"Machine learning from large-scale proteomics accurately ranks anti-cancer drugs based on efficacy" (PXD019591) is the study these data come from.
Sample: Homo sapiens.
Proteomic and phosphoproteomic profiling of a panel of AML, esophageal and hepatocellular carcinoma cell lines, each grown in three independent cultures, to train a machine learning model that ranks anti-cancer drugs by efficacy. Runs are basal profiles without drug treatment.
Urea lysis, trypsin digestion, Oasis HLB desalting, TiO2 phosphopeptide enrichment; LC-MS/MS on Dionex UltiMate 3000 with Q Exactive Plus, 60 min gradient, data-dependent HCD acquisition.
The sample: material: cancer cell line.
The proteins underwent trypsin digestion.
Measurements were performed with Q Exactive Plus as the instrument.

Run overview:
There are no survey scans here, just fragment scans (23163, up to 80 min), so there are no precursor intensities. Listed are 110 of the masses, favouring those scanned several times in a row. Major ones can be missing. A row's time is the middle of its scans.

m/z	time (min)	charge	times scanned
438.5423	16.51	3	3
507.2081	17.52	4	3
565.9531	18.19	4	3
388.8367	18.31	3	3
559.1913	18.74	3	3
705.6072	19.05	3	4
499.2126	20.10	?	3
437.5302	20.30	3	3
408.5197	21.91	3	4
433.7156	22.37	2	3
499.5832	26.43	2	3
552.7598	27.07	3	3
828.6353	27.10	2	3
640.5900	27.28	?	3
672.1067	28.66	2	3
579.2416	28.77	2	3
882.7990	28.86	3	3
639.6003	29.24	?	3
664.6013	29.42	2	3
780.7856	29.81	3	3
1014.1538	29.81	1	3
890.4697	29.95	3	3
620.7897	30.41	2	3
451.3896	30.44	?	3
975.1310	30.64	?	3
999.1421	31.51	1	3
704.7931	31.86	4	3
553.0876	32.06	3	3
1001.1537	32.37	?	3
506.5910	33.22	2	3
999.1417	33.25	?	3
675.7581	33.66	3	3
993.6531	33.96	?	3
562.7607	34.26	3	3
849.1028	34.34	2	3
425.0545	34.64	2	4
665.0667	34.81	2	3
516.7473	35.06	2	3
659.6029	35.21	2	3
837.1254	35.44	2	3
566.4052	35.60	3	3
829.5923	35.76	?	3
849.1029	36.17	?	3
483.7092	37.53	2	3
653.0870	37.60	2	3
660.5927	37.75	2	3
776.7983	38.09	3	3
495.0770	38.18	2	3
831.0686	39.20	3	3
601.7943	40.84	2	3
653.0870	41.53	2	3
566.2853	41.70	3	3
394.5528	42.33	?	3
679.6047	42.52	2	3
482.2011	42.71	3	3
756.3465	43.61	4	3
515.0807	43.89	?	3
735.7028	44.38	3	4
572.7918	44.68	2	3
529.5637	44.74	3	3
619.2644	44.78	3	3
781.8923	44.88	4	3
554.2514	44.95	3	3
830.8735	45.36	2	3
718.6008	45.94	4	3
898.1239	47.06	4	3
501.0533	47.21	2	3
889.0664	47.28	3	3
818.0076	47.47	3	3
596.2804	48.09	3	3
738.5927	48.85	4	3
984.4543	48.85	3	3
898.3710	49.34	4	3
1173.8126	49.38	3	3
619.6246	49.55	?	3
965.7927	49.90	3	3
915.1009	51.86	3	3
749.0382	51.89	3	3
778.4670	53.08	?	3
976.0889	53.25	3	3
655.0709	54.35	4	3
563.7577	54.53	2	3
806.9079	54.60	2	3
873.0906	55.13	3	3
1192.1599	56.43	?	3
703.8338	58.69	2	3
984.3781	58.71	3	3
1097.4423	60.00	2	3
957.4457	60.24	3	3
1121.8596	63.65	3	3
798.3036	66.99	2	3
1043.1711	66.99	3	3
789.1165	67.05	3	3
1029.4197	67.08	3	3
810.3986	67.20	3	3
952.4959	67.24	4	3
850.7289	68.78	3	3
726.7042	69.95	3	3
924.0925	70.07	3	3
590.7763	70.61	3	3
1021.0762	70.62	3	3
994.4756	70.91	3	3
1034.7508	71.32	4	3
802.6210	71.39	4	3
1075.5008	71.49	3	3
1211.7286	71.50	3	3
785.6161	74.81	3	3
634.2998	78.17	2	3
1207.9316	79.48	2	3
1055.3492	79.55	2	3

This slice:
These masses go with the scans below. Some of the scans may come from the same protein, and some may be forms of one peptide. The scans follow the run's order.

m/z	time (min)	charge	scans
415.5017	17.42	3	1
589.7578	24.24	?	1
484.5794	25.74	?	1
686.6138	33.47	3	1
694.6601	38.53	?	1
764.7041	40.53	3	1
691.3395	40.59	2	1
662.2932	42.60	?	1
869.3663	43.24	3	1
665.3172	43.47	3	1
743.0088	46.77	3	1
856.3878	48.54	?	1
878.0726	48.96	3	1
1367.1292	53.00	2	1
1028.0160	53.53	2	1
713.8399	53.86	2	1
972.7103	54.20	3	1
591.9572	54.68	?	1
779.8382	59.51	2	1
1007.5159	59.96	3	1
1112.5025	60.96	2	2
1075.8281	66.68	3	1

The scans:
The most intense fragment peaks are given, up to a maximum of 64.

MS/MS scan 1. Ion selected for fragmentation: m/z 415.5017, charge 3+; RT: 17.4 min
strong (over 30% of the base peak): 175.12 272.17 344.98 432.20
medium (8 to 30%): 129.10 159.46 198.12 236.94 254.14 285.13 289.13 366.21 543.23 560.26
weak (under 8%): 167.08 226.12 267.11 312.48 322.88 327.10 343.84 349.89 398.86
Best candidate: KC(cam)S(ph)QTQC(cam)PR
Chance of being right: 80%
Other possibilities: KC(cam)SQT(ph)QC(cam)PR 20%
Source protein: Protein PML (PML, P29590)
Explained peaks under the best match: 175.12 = y(1) | 272.17 = y(2) | 289.13 = b(2) | 432.20 = y(3) | 543.23 = y(4)-17 | 560.26 = y(4)

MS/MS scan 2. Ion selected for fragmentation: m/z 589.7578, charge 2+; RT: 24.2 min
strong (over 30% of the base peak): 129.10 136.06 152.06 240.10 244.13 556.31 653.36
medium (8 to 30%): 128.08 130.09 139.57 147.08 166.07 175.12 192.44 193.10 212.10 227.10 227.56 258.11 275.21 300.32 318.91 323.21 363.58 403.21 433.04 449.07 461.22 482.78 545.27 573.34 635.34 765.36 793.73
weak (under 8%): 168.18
Best candidate: EQST(ph)PPKSPQ
Chance of being right: 60%
Other possibilities: EQS(ph)TPPKSPQ 35%
Source protein: La-related protein 4B (LARP4B, Q92615)
Explained peaks under the best match: 147.08 = y(1) | 227.10 = y(2)-17 | 240.10 = b(2)-18 | 244.13 = y(2) | 258.11 = b(2) | 323.21 = internal-PPK | 556.31 = y(5) | 635.34 = y(6)-18 | 653.36 = y(6)

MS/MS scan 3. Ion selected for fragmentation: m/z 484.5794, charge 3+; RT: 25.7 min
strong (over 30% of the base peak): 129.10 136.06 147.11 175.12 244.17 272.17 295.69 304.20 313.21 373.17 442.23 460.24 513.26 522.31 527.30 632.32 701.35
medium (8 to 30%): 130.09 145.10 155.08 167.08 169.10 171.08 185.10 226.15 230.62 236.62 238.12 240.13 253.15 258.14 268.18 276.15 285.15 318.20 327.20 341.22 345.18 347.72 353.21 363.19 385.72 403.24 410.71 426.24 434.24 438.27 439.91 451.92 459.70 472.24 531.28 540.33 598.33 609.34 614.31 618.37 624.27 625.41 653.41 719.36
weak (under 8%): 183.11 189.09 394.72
Best candidate: KRPASLS(ph)TAPSEK
Chance of being right: 75%
Other possibilities: KRPAS(ph)LSTAPSEK 20%; KRPASLST(ph)APSEK 5%
Source protein: Centrosomal protein of 131 kDa (CEP131, Q9UPN4)
Explained peaks under the best match: 129.10 = y(1)-18 | 130.09 = y(1)-17 | 147.11 = y(1) | 230.62 = y(4)^2 | 258.14 = y(2)-18 | 268.18 = b(2)-17 | 276.15 = y(2) | 318.20 = b(6)-18^2 | 327.20 = b(6)^2 | 345.18 = y(3)-18 | 363.19 = y(3) | 410.71 = b(7)^2 | 442.23 = y(4)-18 | 451.92 = precursor-98^3 | 460.24 = y(4) | 513.26 = y(5)-18 | 522.31 = b(5)-18 | 531.28 = y(5) | 540.33 = b(5) | 614.31 = y(6)-18 | 625.41 = a(6) | 632.32 = y(6) | 653.41 = b(6) | 701.35 = y(7)-98

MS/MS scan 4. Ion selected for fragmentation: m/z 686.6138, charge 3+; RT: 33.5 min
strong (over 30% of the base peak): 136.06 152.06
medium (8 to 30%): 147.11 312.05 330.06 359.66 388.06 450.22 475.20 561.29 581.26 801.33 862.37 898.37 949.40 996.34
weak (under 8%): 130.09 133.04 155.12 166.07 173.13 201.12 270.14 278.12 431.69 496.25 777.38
Best candidate: LSSAHS(ph)MSDLSGSHMSSEK
Chance of being right: 55%
Other possibilities: LSSAHSMS(ph)DLSGSHMSSEK 40%
Source protein: Rab11 family-interacting protein 2 (RAB11FIP2, Q7L804)
Explained peaks under the best match: 130.09 = y(1)-17 | 147.11 = y(1) | 173.13 = a(2) | 201.12 = b(2) | 270.14 = b(3)-18 | 359.66 = y(6)^2 | 431.69 = y(8)^2 | 450.22 = y(4) | 475.20 = y(9)^2 | 496.25 = b(5) | 581.26 = y(5) | 801.33 = y(15)-98^2 | 862.37 = y(8) | 898.37 = b(9)-98 | 949.40 = y(9) | 996.34 = b(9)

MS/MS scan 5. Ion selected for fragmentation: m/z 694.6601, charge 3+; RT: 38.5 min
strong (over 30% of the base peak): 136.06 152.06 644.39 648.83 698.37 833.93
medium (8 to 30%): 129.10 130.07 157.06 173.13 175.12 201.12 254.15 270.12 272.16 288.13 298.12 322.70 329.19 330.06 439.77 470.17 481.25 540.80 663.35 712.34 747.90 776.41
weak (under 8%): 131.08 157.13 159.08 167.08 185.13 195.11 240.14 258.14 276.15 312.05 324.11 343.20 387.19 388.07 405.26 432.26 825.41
Best candidate: ASIANSDGPTAGSQT(ph)PPFKR
Chance of being right: 80%
Other possibilities: ASIANSDGPTAGS(ph)QTPPFKR 5%
Source protein: Phosphatase and actin regulator 2 (PHACTR2, O75167)
Explained peaks under the best match: 131.08 = a(2) | 175.12 = y(1) | 254.15 = b(3)-18 | 272.16 = b(3) | 322.70 = y(5)^2 | 343.20 = b(4) | 644.39 = y(5) | 663.35 = y(13)-98^2 | 712.34 = y(13)^2 | 825.41 = y(6)

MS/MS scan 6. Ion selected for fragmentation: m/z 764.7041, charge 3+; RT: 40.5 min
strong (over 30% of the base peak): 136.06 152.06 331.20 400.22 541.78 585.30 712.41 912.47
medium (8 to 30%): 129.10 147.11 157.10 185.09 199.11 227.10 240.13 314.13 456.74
Best candidate: SPEKIEEVLSPEGSPSKS(ph)PSK
Chance of being right: 85%
Other possibilities: none
Source protein: Gamma-adducin (ADD3, Q9UEY8)
Explained peaks: 129.10 = y(1)-18 | 147.11 = y(1) | 157.10 = a(2) | 185.09 = b(2) | 199.11 = internal-PE-28 | 227.10 = internal-PE | 314.13 = b(3) | 331.20 = y(3) | 400.22 = y(4)-98 | 456.74 = b(8)^2 | 541.78 = y(11)-98^2 | 585.30 = y(12)-98^2 | 912.47 = b(8)

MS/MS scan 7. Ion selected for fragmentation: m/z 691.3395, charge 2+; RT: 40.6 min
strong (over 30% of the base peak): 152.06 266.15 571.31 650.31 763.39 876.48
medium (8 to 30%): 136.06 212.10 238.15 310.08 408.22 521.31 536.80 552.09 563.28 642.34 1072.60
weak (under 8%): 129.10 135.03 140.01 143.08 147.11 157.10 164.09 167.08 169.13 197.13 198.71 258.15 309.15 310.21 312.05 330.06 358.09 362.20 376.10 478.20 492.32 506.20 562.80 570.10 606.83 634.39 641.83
Best candidate: AAS(ph)PVLLSSNSQK
Chance of being right: 99%
Other possibilities: none
Source protein: ETS domain-containing protein Elk-3 (ELK3, P41970)
Explained peaks: 129.10 = y(1)-18 | 143.08 = b(2) | 147.11 = y(1) | 169.13 = internal-PV-28 | 197.13 = internal-PV | 212.10 = b(3)-98 | 258.15 = y(2)-17 | 309.15 = b(4)-98 | 310.08 = b(3) | 310.21 = internal-PVL | 362.20 = y(3) | 408.22 = b(5)-98 | 478.20 = a(5) | 506.20 = b(5) | 521.31 = b(6)-98 | 536.80 = y(10)^2 | 563.28 = y(5) | 571.31 = y(11)-98^2 | 606.83 = y(12)-98^2 | 634.39 = b(7)-98 | 642.34 = precursor-98^2 | 650.31 = y(6) | 763.39 = y(7) | 876.48 = y(8) | 1072.60 = y(10)

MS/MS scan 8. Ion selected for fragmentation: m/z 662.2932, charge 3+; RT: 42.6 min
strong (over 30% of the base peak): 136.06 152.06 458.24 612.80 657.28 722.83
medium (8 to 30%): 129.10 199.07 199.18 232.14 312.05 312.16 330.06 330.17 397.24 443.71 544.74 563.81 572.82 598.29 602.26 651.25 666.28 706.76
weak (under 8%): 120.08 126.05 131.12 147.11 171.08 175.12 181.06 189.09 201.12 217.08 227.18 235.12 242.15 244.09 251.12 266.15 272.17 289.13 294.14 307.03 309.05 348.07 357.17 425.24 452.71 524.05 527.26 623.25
Best candidate: ESLLLQDSDC(cam)KAS(ph)PEGR
Chance of being right: 99%
Other possibilities: none
Source protein: ETS domain-containing protein Elk-3 (ELK3, P41970)
Explained peaks: 175.12 = y(1) | 189.09 = a(2) | 199.07 = b(2)-18 | 199.18 = internal-LL-28 | 201.12 = internal-SL | 217.08 = b(2) | 227.18 = internal-LL | 232.14 = y(2) | 242.15 = internal-LQ | 244.09 = internal-QD | 289.13 = internal-C(cam)K | 312.16 = b(3)-18 | 330.17 = b(3) | 357.17 = internal-LQD | 425.24 = b(4)-18 | 443.71 = y(8)-98^2 | 458.24 = y(4) | 527.26 = y(5)-98 | 544.74 = y(10)-98^2 | 598.29 = y(6)-98 | 602.26 = y(11)-98^2 | 651.25 = y(11)^2 | 666.28 = y(12)-98^2 | 706.76 = y(12)-17^2 | 722.83 = y(13)-98^2

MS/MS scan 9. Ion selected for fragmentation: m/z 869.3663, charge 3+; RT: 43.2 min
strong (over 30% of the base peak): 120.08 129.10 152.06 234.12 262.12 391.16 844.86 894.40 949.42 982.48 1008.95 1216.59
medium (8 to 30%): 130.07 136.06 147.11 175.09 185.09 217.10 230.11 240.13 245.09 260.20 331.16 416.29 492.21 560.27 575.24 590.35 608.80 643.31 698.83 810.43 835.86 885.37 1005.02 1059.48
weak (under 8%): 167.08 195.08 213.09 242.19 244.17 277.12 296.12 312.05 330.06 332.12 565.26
Best candidate: NFETTQVC(cam)NES(ph)PHGDGYSSGVIK
Chance of being right: 99%
Other possibilities: none
Source protein: Uncharacterized protein KIAA0232 (KIAA0232, Q92628)
Explained peaks: 120.08 = imm F | 129.10 = y(1)-18 | 147.11 = y(1) | 230.11 = internal-TQ | 234.12 = a(2) | 242.19 = y(2)-18 | 245.09 = b(2)-17 | 260.20 = y(2) | 262.12 = b(2) | 277.12 = internal-FE | 331.16 = internal-TTQ | 391.16 = b(3) | 416.29 = y(4) | 492.21 = b(4) | 560.27 = y(11)^2 | 575.24 = b(5)-18 | 590.35 = y(6) | 608.80 = y(12)^2 | 643.31 = y(13)-98^2 | 810.43 = y(8) | 844.86 = y(16)-98^2 | 894.40 = y(17)-98^2 | 982.48 = y(10) | 1008.95 = y(19)-98^2 | 1059.48 = y(20)-98^2 | 1216.59 = y(12)

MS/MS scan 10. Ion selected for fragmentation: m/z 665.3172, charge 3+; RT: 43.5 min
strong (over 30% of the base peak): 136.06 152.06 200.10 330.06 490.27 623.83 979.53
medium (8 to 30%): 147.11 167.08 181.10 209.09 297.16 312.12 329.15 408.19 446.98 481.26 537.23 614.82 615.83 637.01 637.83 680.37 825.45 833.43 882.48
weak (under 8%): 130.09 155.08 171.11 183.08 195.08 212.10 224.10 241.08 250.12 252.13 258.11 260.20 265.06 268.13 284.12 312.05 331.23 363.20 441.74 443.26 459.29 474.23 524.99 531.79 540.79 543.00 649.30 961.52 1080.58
Best candidate: (pyro)-QPAQELS(ph)PTPGGTAHQALK
Chance of being right: 98%
Other possibilities: none
Source protein: Centrosomal protein of 131 kDa (CEP131, Q9UPN4)
Explained peaks: 130.09 = y(1)-17 | 147.11 = y(1) | 155.08 = internal-PG | 181.10 = a(2) | 200.10 = internal-AQ | 209.09 = b(2) | 212.10 = internal-PGG | 252.13 = a(3) | 258.11 = internal-QE | 260.20 = y(2) | 265.06 = internal-S(ph)P | 297.16 = internal-PAQ | 329.15 = internal-AQE | 331.23 = y(3) | 408.19 = b(4) | 441.74 = y(9)^2 | 459.29 = y(4) | 481.26 = y(10)-18^2 | 490.27 = y(10)^2 | 531.79 = y(11)-18^2 | 537.23 = b(5) | 540.79 = y(11)^2 | 623.83 = y(13)-98^2 | 680.37 = y(14)-98^2 | 825.45 = y(8) | 882.48 = y(9) | 961.52 = y(10)-18 | 979.53 = y(10) | 1080.58 = y(11)

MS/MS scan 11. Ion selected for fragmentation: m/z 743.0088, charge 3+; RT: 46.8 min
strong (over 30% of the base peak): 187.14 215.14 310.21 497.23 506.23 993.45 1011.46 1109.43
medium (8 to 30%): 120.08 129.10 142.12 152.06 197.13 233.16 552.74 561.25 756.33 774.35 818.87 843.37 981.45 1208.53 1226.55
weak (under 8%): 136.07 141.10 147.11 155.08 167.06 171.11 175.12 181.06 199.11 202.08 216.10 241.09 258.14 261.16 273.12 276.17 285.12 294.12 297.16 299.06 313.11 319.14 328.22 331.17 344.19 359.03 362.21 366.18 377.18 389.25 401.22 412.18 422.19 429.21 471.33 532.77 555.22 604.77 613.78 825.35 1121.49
Best candidate: LTIFGNSAVSQPASSSNHSS(ph)R
Chance of being right: 35%
Other possibilities: LTIFGNSAVSQPASSSNHS(ph)SR 35%; LTIFGNSAVSQPAS(ph)SSNHSSR 5%; LTIFGNSAVSQPASSS(ph)NHSSR 5%
Source protein: E3 ubiquitin-protein ligase NEDD4 (NEDD4, P46934)
Explained peaks under the best match: 120.08 = imm F | 171.11 = internal-AV | 175.12 = y(1) | 187.14 = a(2) | 197.13 = b(2)-18 | 202.08 = internal-NS | 215.14 = b(2) | 216.10 = internal-SQ | 233.16 = internal-IF-28 | 258.14 = internal-SAV | 261.16 = internal-IF | 273.12 = internal-NSA | 297.16 = internal-QPA | 310.21 = b(3)-18 | 319.14 = internal-FGN | 328.22 = b(3) | 331.17 = y(3)-98 | 362.21 = internal-TIF | 422.19 = y(8)-98^2 | 506.23 = y(10)-98^2 | 555.22 = y(10)^2 | 613.78 = y(12)-98^2 | 756.33 = y(7)-98 | 843.37 = y(8)-98 | 1011.46 = y(10)-98 | 1109.43 = y(10) | 1226.55 = y(12)-98

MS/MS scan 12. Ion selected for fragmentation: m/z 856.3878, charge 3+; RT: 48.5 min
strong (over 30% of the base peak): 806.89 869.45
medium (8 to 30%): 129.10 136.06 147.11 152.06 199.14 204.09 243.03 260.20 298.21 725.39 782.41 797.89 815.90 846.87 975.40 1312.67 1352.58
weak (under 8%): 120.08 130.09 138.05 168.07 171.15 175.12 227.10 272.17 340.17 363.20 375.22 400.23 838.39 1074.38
Best candidate: VVVISSSEDSDAENS(ph)VSGPEVQPR
Chance of being right: 30%
Other possibilities: VVVIS(ph)SSEDSDAENSVSGPEVQPR 15%; VVVISS(ph)SEDSDAENSVSGPEVQPR 15%; VVVISSS(ph)EDSDAENSVSGPEVQPR 15%
Source protein: a variant or close relative of Protein PML (PML, P29590), if the peptide is right
Explained peaks under the best match: 171.15 = a(2) | 175.12 = y(1) | 199.14 = b(2) | 272.17 = y(2) | 298.21 = b(3) | 363.20 = y(6)^2 | 400.23 = y(3) | 725.39 = y(6) | 782.41 = y(7) | 869.45 = y(8)

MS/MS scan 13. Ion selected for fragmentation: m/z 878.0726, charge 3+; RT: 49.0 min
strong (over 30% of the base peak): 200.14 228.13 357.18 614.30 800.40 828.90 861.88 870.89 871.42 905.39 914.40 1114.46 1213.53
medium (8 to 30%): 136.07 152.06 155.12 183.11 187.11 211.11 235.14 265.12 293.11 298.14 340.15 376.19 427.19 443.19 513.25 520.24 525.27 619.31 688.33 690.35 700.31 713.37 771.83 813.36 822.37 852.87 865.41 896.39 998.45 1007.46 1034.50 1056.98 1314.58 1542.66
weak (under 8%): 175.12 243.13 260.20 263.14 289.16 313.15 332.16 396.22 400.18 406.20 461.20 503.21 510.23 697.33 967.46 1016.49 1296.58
Best candidate: NLEYVSVSPTNNTVY(ph)ASVTHSNR
Chance of being right: 99%
Other possibilities: none
Source protein: SLAM family member 6 (SLAMF6, Q96DU3)
Explained peaks: 136.07 = imm Y | 175.12 = y(1) | 187.11 = internal-VS | 200.14 = a(2) | 211.11 = b(2)-17 | 228.13 = b(2) | 235.14 = internal-YV-28 | 243.13 = internal-LE | 263.14 = internal-YV | 265.12 = internal-EY-28 | 289.16 = y(2) | 293.11 = internal-EY | 313.15 = internal-PTN | 340.15 = b(3)-17 | 357.18 = b(3) | 376.19 = y(3) | 400.18 = internal-SPTN | 406.20 = internal-LEY | 427.19 = internal-PTNN | 503.21 = b(4)-17 | 513.25 = y(4) | 520.24 = b(4) | 614.30 = y(5) | 619.31 = b(5) | 688.33 = b(6)-18 | 713.37 = y(6) | 771.83 = y(13)^2 | 800.40 = y(7) | 813.36 = y(14)-18^2 | 861.88 = y(15)-18^2 | 870.89 = y(15)^2 | 905.39 = y(16)-18^2 | 914.40 = y(16)^2 | 998.45 = y(18)-18^2 | 1007.46 = y(18)^2 | 1056.98 = y(19)^2 | 1114.46 = y(9) | 1213.53 = y(10) | 1296.58 = y(11)-18 | 1314.58 = y(11) | 1542.66 = y(13)

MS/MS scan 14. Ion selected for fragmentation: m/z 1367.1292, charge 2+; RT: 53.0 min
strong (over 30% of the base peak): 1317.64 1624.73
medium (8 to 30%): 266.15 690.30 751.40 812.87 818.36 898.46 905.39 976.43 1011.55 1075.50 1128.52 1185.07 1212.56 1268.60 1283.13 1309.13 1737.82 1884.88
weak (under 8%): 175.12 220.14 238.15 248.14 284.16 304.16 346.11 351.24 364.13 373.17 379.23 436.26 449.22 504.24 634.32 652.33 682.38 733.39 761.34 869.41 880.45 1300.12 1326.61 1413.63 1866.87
Best candidate: S(ph)PVIGSEVFLPNSNHVASGAGEAEER
Chance of being right: 98%
Other possibilities: none
Source protein: Protein PML (PML, P29590)
Explained peaks: 175.12 = y(1) | 266.15 = b(3)-98 | 304.16 = y(2) | 346.11 = b(3)-18 | 364.13 = b(3) | 373.17 = internal-GSEV | 379.23 = b(4)-98 | 436.26 = b(5)-98 | 504.24 = y(4) | 652.33 = b(7)-98 | 690.30 = y(6) | 751.40 = b(8)-98 | 761.34 = y(7) | 812.87 = y(16)^2 | 818.36 = y(8) | 869.41 = y(17)^2 | 898.46 = b(9)-98 | 905.39 = y(9) | 976.43 = y(10) | 1011.55 = b(10)-98 | 1075.50 = y(11) | 1212.56 = y(12) | 1326.61 = y(13) | 1413.63 = y(14) | 1624.73 = y(16) | 1737.82 = y(17) | 1866.87 = y(18)-18 | 1884.88 = y(18)

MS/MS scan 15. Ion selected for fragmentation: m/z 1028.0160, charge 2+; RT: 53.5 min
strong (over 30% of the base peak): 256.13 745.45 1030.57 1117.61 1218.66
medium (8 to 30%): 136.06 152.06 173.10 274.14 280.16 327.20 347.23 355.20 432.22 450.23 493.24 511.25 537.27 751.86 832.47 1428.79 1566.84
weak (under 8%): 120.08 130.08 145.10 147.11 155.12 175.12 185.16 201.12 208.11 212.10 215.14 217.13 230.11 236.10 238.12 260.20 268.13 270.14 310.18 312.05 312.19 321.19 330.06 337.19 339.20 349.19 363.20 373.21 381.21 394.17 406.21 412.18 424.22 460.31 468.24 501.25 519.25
Best candidate: TATVSS(ph)PLTSPTSPSTLSLK
Chance of being right: 70%
Other possibilities: TATVS(ph)SPLTSPTSPSTLSLK 25%
Source protein: Bridging integrator 2 (BIN2, Q9UBW5)
Explained peaks under the best match: 130.08 = y(1)-17 | 145.10 = a(2) | 147.11 = y(1) | 201.12 = internal-TV | 215.14 = internal-LT | 256.13 = b(3)-18 | 260.20 = y(2) | 274.14 = b(3) | 312.19 = internal-PLT | 347.23 = y(3) | 355.20 = b(4)-18 | 373.21 = b(4) | 460.31 = y(4) | 745.45 = y(7) | 832.47 = y(8) | 1030.57 = y(10) | 1117.61 = y(11) | 1218.66 = y(12) | 1428.79 = y(14)

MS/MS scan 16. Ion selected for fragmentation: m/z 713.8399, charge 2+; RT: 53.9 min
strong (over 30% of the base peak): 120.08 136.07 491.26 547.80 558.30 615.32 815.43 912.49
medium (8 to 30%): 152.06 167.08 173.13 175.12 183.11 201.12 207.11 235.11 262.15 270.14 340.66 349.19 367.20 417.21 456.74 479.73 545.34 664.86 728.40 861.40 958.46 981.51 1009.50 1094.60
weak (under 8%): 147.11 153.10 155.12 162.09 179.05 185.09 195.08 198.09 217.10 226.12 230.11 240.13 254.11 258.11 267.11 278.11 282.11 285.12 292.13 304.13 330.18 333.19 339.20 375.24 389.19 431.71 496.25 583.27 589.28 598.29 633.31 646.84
Best candidate: FSLS(ph)PSLGPQASR
Chance of being right: 99%
Other possibilities: none
Source protein: Protein FAM53C (FAM53C, Q9NYF3)
Explained peaks: 120.08 = imm F | 167.08 = internal-PS-18 | 173.13 = internal-SL-28 | 175.12 = y(1) | 183.11 = internal-SL-18 | 185.09 = internal-PS | 201.12 = internal-SL | 207.11 = a(2) | 217.10 = b(2)-18 | 226.12 = internal-PQ | 235.11 = b(2) | 262.15 = y(2) | 330.18 = b(3)-18 | 333.19 = y(3) | 417.21 = b(4)-98 | 456.74 = y(9)^2 | 491.26 = y(10)-98^2 | 547.80 = y(11)-98^2 | 558.30 = y(5) | 598.29 = y(6)-17 | 615.32 = y(6) | 664.86 = precursor-98^2 | 728.40 = y(7) | 815.43 = y(8) | 912.49 = y(9) | 981.51 = y(10)-98

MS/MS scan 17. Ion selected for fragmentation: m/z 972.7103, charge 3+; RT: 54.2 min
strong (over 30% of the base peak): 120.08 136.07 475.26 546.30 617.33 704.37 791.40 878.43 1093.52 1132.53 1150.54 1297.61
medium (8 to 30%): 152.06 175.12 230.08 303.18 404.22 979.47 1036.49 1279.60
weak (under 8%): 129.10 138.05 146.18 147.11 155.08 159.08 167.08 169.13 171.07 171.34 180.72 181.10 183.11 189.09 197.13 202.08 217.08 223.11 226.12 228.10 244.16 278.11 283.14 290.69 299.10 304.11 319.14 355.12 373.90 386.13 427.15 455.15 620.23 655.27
Best candidate: NDS(ph)SS(ph)SLGSASTDSYFGGGTSSSAAATQR
Chance of being right: 10%
Other possibilities: NDS(ph)SSS(ph)LGSASTDSYFGGGTSSSAAATQR 10%; NDSS(ph)SS(ph)LGSASTDSYFGGGTSSSAAATQR 5%; NDSSS(ph)S(ph)LGSASTDSYFGGGTSSSAAATQR 5%
Source protein: RNA-binding protein MEX3B (MEX3B, Q6ZN04), if the peptide is right
Explained peaks under the best match: 120.08 = imm F | 136.07 = imm Y | 159.08 = internal-SA | 171.07 = internal-ST-18 | 175.12 = y(1) | 189.09 = internal-ST | 202.08 = a(2) | 217.08 = internal-TD | 230.08 = b(2) | 299.10 = b(3)-98 | 303.18 = y(2) | 304.11 = internal-STD | 386.13 = b(4)-98 | 404.22 = y(3) | 455.15 = internal-SS(ph)SL | 475.26 = y(4) | 546.30 = y(5) | 617.33 = y(6) | 704.37 = y(7) | 791.40 = y(8) | 878.43 = y(9) | 979.47 = y(10) | 1036.49 = y(11) | 1093.52 = y(12) | 1132.53 = y(13)-18 | 1150.54 = y(13) | 1279.60 = y(14)-18 | 1297.61 = y(14)

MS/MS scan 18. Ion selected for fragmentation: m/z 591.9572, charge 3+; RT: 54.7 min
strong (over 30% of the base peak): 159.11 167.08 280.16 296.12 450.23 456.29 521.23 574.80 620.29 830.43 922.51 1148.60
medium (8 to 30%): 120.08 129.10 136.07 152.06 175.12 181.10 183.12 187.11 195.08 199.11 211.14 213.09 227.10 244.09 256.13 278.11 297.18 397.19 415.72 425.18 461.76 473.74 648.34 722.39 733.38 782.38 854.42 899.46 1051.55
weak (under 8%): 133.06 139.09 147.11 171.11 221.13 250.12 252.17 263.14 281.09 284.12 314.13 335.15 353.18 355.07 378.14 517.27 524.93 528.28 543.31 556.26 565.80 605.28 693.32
Best candidate: LS(ph)PTFPESIEHPLAR
Chance of being right: 99%
Other possibilities: none
Source protein: RNA-binding E3 ubiquitin-protein ligase MEX3C (MEX3C, Q5U5Q3)
Explained peaks: 120.08 = imm F | 175.12 = y(1) | 280.16 = b(3)-98 | 281.09 = b(2) | 296.12 = internal-PES-18 | 297.18 = y(5)^2 | 314.13 = internal-PES | 378.14 = b(3) | 456.29 = y(4) | 461.76 = y(8)^2 | 517.27 = y(9)-18^2 | 528.28 = b(5)-98 | 565.80 = y(10)-18^2 | 574.80 = y(10)^2 | 648.34 = y(11)^2 | 693.32 = internal-PESIEH | 722.39 = y(6) | 922.51 = y(8) | 1051.55 = y(9) | 1148.60 = y(10)

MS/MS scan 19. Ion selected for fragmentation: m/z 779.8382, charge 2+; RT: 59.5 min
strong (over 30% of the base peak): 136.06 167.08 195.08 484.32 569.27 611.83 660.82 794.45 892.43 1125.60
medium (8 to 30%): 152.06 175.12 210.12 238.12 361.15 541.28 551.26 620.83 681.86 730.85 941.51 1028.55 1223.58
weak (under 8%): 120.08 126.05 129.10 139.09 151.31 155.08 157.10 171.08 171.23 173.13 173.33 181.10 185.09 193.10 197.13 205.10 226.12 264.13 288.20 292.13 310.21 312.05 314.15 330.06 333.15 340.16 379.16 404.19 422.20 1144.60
Best candidate: AS(ph)PPSFPSGS(ph)PVLR
Chance of being right: 90%
Other possibilities: AS(ph)PPSFPS(ph)GSPVLR 10%
Source protein: Protein FAM117A (FAM117A, Q9C073)
Explained peaks under the best match: 120.08 = imm F | 157.10 = internal-PS-28 | 167.08 = internal-PS-18 | 175.12 = y(1) | 185.09 = internal-PS | 197.13 = internal-PV | 238.12 = b(3)-98 | 288.20 = y(2) | 310.21 = internal-PVL | 422.20 = b(5)-98 | 484.32 = y(4) | 569.27 = b(6)-98 | 611.83 = y(12)-98^2 | 660.82 = y(12)^2 | 730.85 = precursor-98^2 | 794.45 = y(8)-98 | 892.43 = y(8) | 941.51 = y(9)-98 | 1028.55 = y(10)-98 | 1125.60 = y(11)-98 | 1223.58 = y(11)

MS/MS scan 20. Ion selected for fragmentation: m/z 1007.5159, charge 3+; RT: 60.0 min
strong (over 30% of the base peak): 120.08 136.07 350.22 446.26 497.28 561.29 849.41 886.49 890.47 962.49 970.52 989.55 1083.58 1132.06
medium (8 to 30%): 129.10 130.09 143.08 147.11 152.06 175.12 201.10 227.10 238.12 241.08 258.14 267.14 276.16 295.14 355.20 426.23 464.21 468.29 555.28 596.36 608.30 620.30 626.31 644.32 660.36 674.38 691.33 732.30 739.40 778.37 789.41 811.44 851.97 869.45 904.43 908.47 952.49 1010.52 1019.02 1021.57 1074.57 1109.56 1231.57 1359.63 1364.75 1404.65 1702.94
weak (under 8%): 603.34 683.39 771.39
Best candidate: AAESLTAIPEPAS(ph)PQLLETPIHASQIQK
Chance of being right: 90%
Other possibilities: none
Source protein: Mediator of DNA damage checkpoint protein 1 (MDC1, Q14676)
Explained peaks: 129.10 = y(1)-18 | 130.09 = y(1)-17 | 143.08 = b(2) | 147.11 = y(1) | 258.14 = y(2)-17 | 555.28 = b(6)-18 | 603.34 = y(5) | 626.31 = b(7)-18 | 644.32 = b(7) | 674.38 = y(6) | 739.40 = b(8)-18 | 811.44 = y(7) | 851.97 = y(15)^2 | 886.49 = y(16)-98^2 | 962.49 = y(17)-17^2 | 970.52 = y(18)-98^2 | 1010.52 = y(18)-18^2 | 1021.57 = y(9) | 1083.58 = y(20)-98^2 | 1364.75 = y(12) | 1702.94 = y(15)

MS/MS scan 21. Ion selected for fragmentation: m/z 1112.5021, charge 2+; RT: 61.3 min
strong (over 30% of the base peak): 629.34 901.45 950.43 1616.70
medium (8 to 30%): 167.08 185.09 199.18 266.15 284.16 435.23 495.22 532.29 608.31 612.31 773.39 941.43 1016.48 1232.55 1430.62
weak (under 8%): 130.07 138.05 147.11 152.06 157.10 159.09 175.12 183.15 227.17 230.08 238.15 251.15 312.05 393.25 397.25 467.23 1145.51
Best candidate: LLPSVWS(ph)ESEDGAGSPPPYR
Chance of being right: 98%
Other possibilities: none
Source protein: Methyl-CpG-binding domain protein 1 (MBD1, Q9UIS9)
Explained peaks: 157.10 = internal-PS-28 | 159.09 = imm W | 167.08 = internal-PS-18 | 175.12 = y(1) | 185.09 = internal-PS | 199.18 = a(2) | 227.17 = b(2) | 266.15 = internal-PSV-18 | 284.16 = internal-PSV | 393.25 = b(4)-18 | 397.25 = internal-LPSV | 435.23 = y(3) | 532.29 = y(4) | 612.31 = y(5)-17 | 629.34 = y(5) | 773.39 = y(7) | 901.45 = y(9) | 950.43 = y(18)-98^2 | 1016.48 = y(10) | 1145.51 = y(11) | 1232.55 = y(12) | 1430.62 = y(14)-98 | 1616.70 = y(15)-98

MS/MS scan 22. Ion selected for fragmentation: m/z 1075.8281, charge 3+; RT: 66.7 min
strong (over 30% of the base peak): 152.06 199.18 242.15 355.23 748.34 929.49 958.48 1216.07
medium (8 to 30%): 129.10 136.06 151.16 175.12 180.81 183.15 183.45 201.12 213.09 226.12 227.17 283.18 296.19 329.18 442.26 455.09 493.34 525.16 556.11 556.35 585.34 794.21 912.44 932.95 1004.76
Best candidate: LLQIS(ph)PSSGTTVTS(ph)VVGFSC(cam)DGMRPEAIR
Chance of being right: 10%
Other possibilities: LLQIS(ph)PSS(ph)GTTVTSVVGFSC(cam)DGMRPEAIR 10%; LLQIS(ph)PS(ph)SGTTVTSVVGFSC(cam)DGMRPEAIR 10%; LLQIS(ph)PSSGTT(ph)VTSVVGFSC(cam)DGMRPEAIR 5%
Source protein: Mitogen-activated protein kinase kinase kinase kinase 4 (MAP4K4, O95819), if the peptide is right
Explained peaks under the best match: 175.12 = y(1) | 199.18 = a(2) | 227.17 = b(2) | 355.23 = b(3) | 585.34 = y(5) | 748.34 = y(13)^2 | 929.49 = y(8)

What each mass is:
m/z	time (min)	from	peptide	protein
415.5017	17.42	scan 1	KC(cam)S(ph)QTQC(cam)PR (site uncertain)	PML
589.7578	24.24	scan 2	EQST(ph)PPKSPQ (site uncertain)	LARP4B
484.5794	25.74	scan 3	KRPASLS(ph)TAPSEK (site uncertain)	CEP131
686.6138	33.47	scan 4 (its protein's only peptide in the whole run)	LSSAHS(ph)MSDLSGSHMSSEK (site uncertain)	RAB11FIP2 (rests on one peptide)
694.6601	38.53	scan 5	ASIANSDGPTAGSQT(ph)PPFKR (site uncertain)	PHACTR2
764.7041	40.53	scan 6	SPEKIEEVLSPEGSPSKS(ph)PSK	ADD3
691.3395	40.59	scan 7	AAS(ph)PVLLSSNSQK	ELK3
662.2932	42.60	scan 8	ESLLLQDSDC(cam)KAS(ph)PEGR	ELK3
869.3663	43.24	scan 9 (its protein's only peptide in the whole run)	NFETTQVC(cam)NES(ph)PHGDGYSSGVIK	KIAA0232 (rests on one peptide)
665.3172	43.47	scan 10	(pyro)-QPAQELS(ph)PTPGGTAHQALK	CEP131
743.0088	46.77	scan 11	LTIFGNSAVSQPASSSNHSS(ph)R (site uncertain)	NEDD4
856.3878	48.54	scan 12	VVVISSSEDSDAENS(ph)VSGPEVQPR (only a guess)	a variant or close relative of PML, if the peptide is right
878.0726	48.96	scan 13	NLEYVSVSPTNNTVY(ph)ASVTHSNR	SLAMF6
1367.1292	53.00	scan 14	S(ph)PVIGSEVFLPNSNHVASGAGEAEER	PML
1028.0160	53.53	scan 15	TATVSS(ph)PLTSPTSPSTLSLK (site uncertain)	BIN2
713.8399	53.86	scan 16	FSLS(ph)PSLGPQASR	FAM53C
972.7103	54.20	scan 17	NDS(ph)SS(ph)SLGSASTDSYFGGGTSSSAAATQR (only a guess)	MEX3B, if the peptide is right
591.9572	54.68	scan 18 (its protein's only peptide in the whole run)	LS(ph)PTFPESIEHPLAR	MEX3C (rests on one peptide)
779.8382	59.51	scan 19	AS(ph)PPSFPSGS(ph)PVLR (site uncertain)	FAM117A
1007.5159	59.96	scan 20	AAESLTAIPEPAS(ph)PQLLETPIHASQIQK	MDC1
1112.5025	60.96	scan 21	LLPSVWS(ph)ESEDGAGSPPPYR	MBD1
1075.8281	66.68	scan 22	LLQIS(ph)PSSGTTVTS(ph)VVGFSC(cam)DGMRPEAIR (only a guess)	MAP4K4, if the peptide is right

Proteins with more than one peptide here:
- Scans 1 and 14: 2 peptides of Protein PML (PML, P29590). These scans cover residues 478-486 and 530-555 of its 882 residues. Scan 12 may belong here too.
- Scans 3 and 10: 2 peptides of Centrosomal protein of 131 kDa (CEP131, Q9UPN4). These scans cover residues 110-122 and 375-393 of its 1083 residues.
- Scans 7 and 8: 2 peptides of ETS domain-containing protein Elk-3 (ELK3, P41970). These scans cover residues 103-119 and 394-406 of its 407 residues.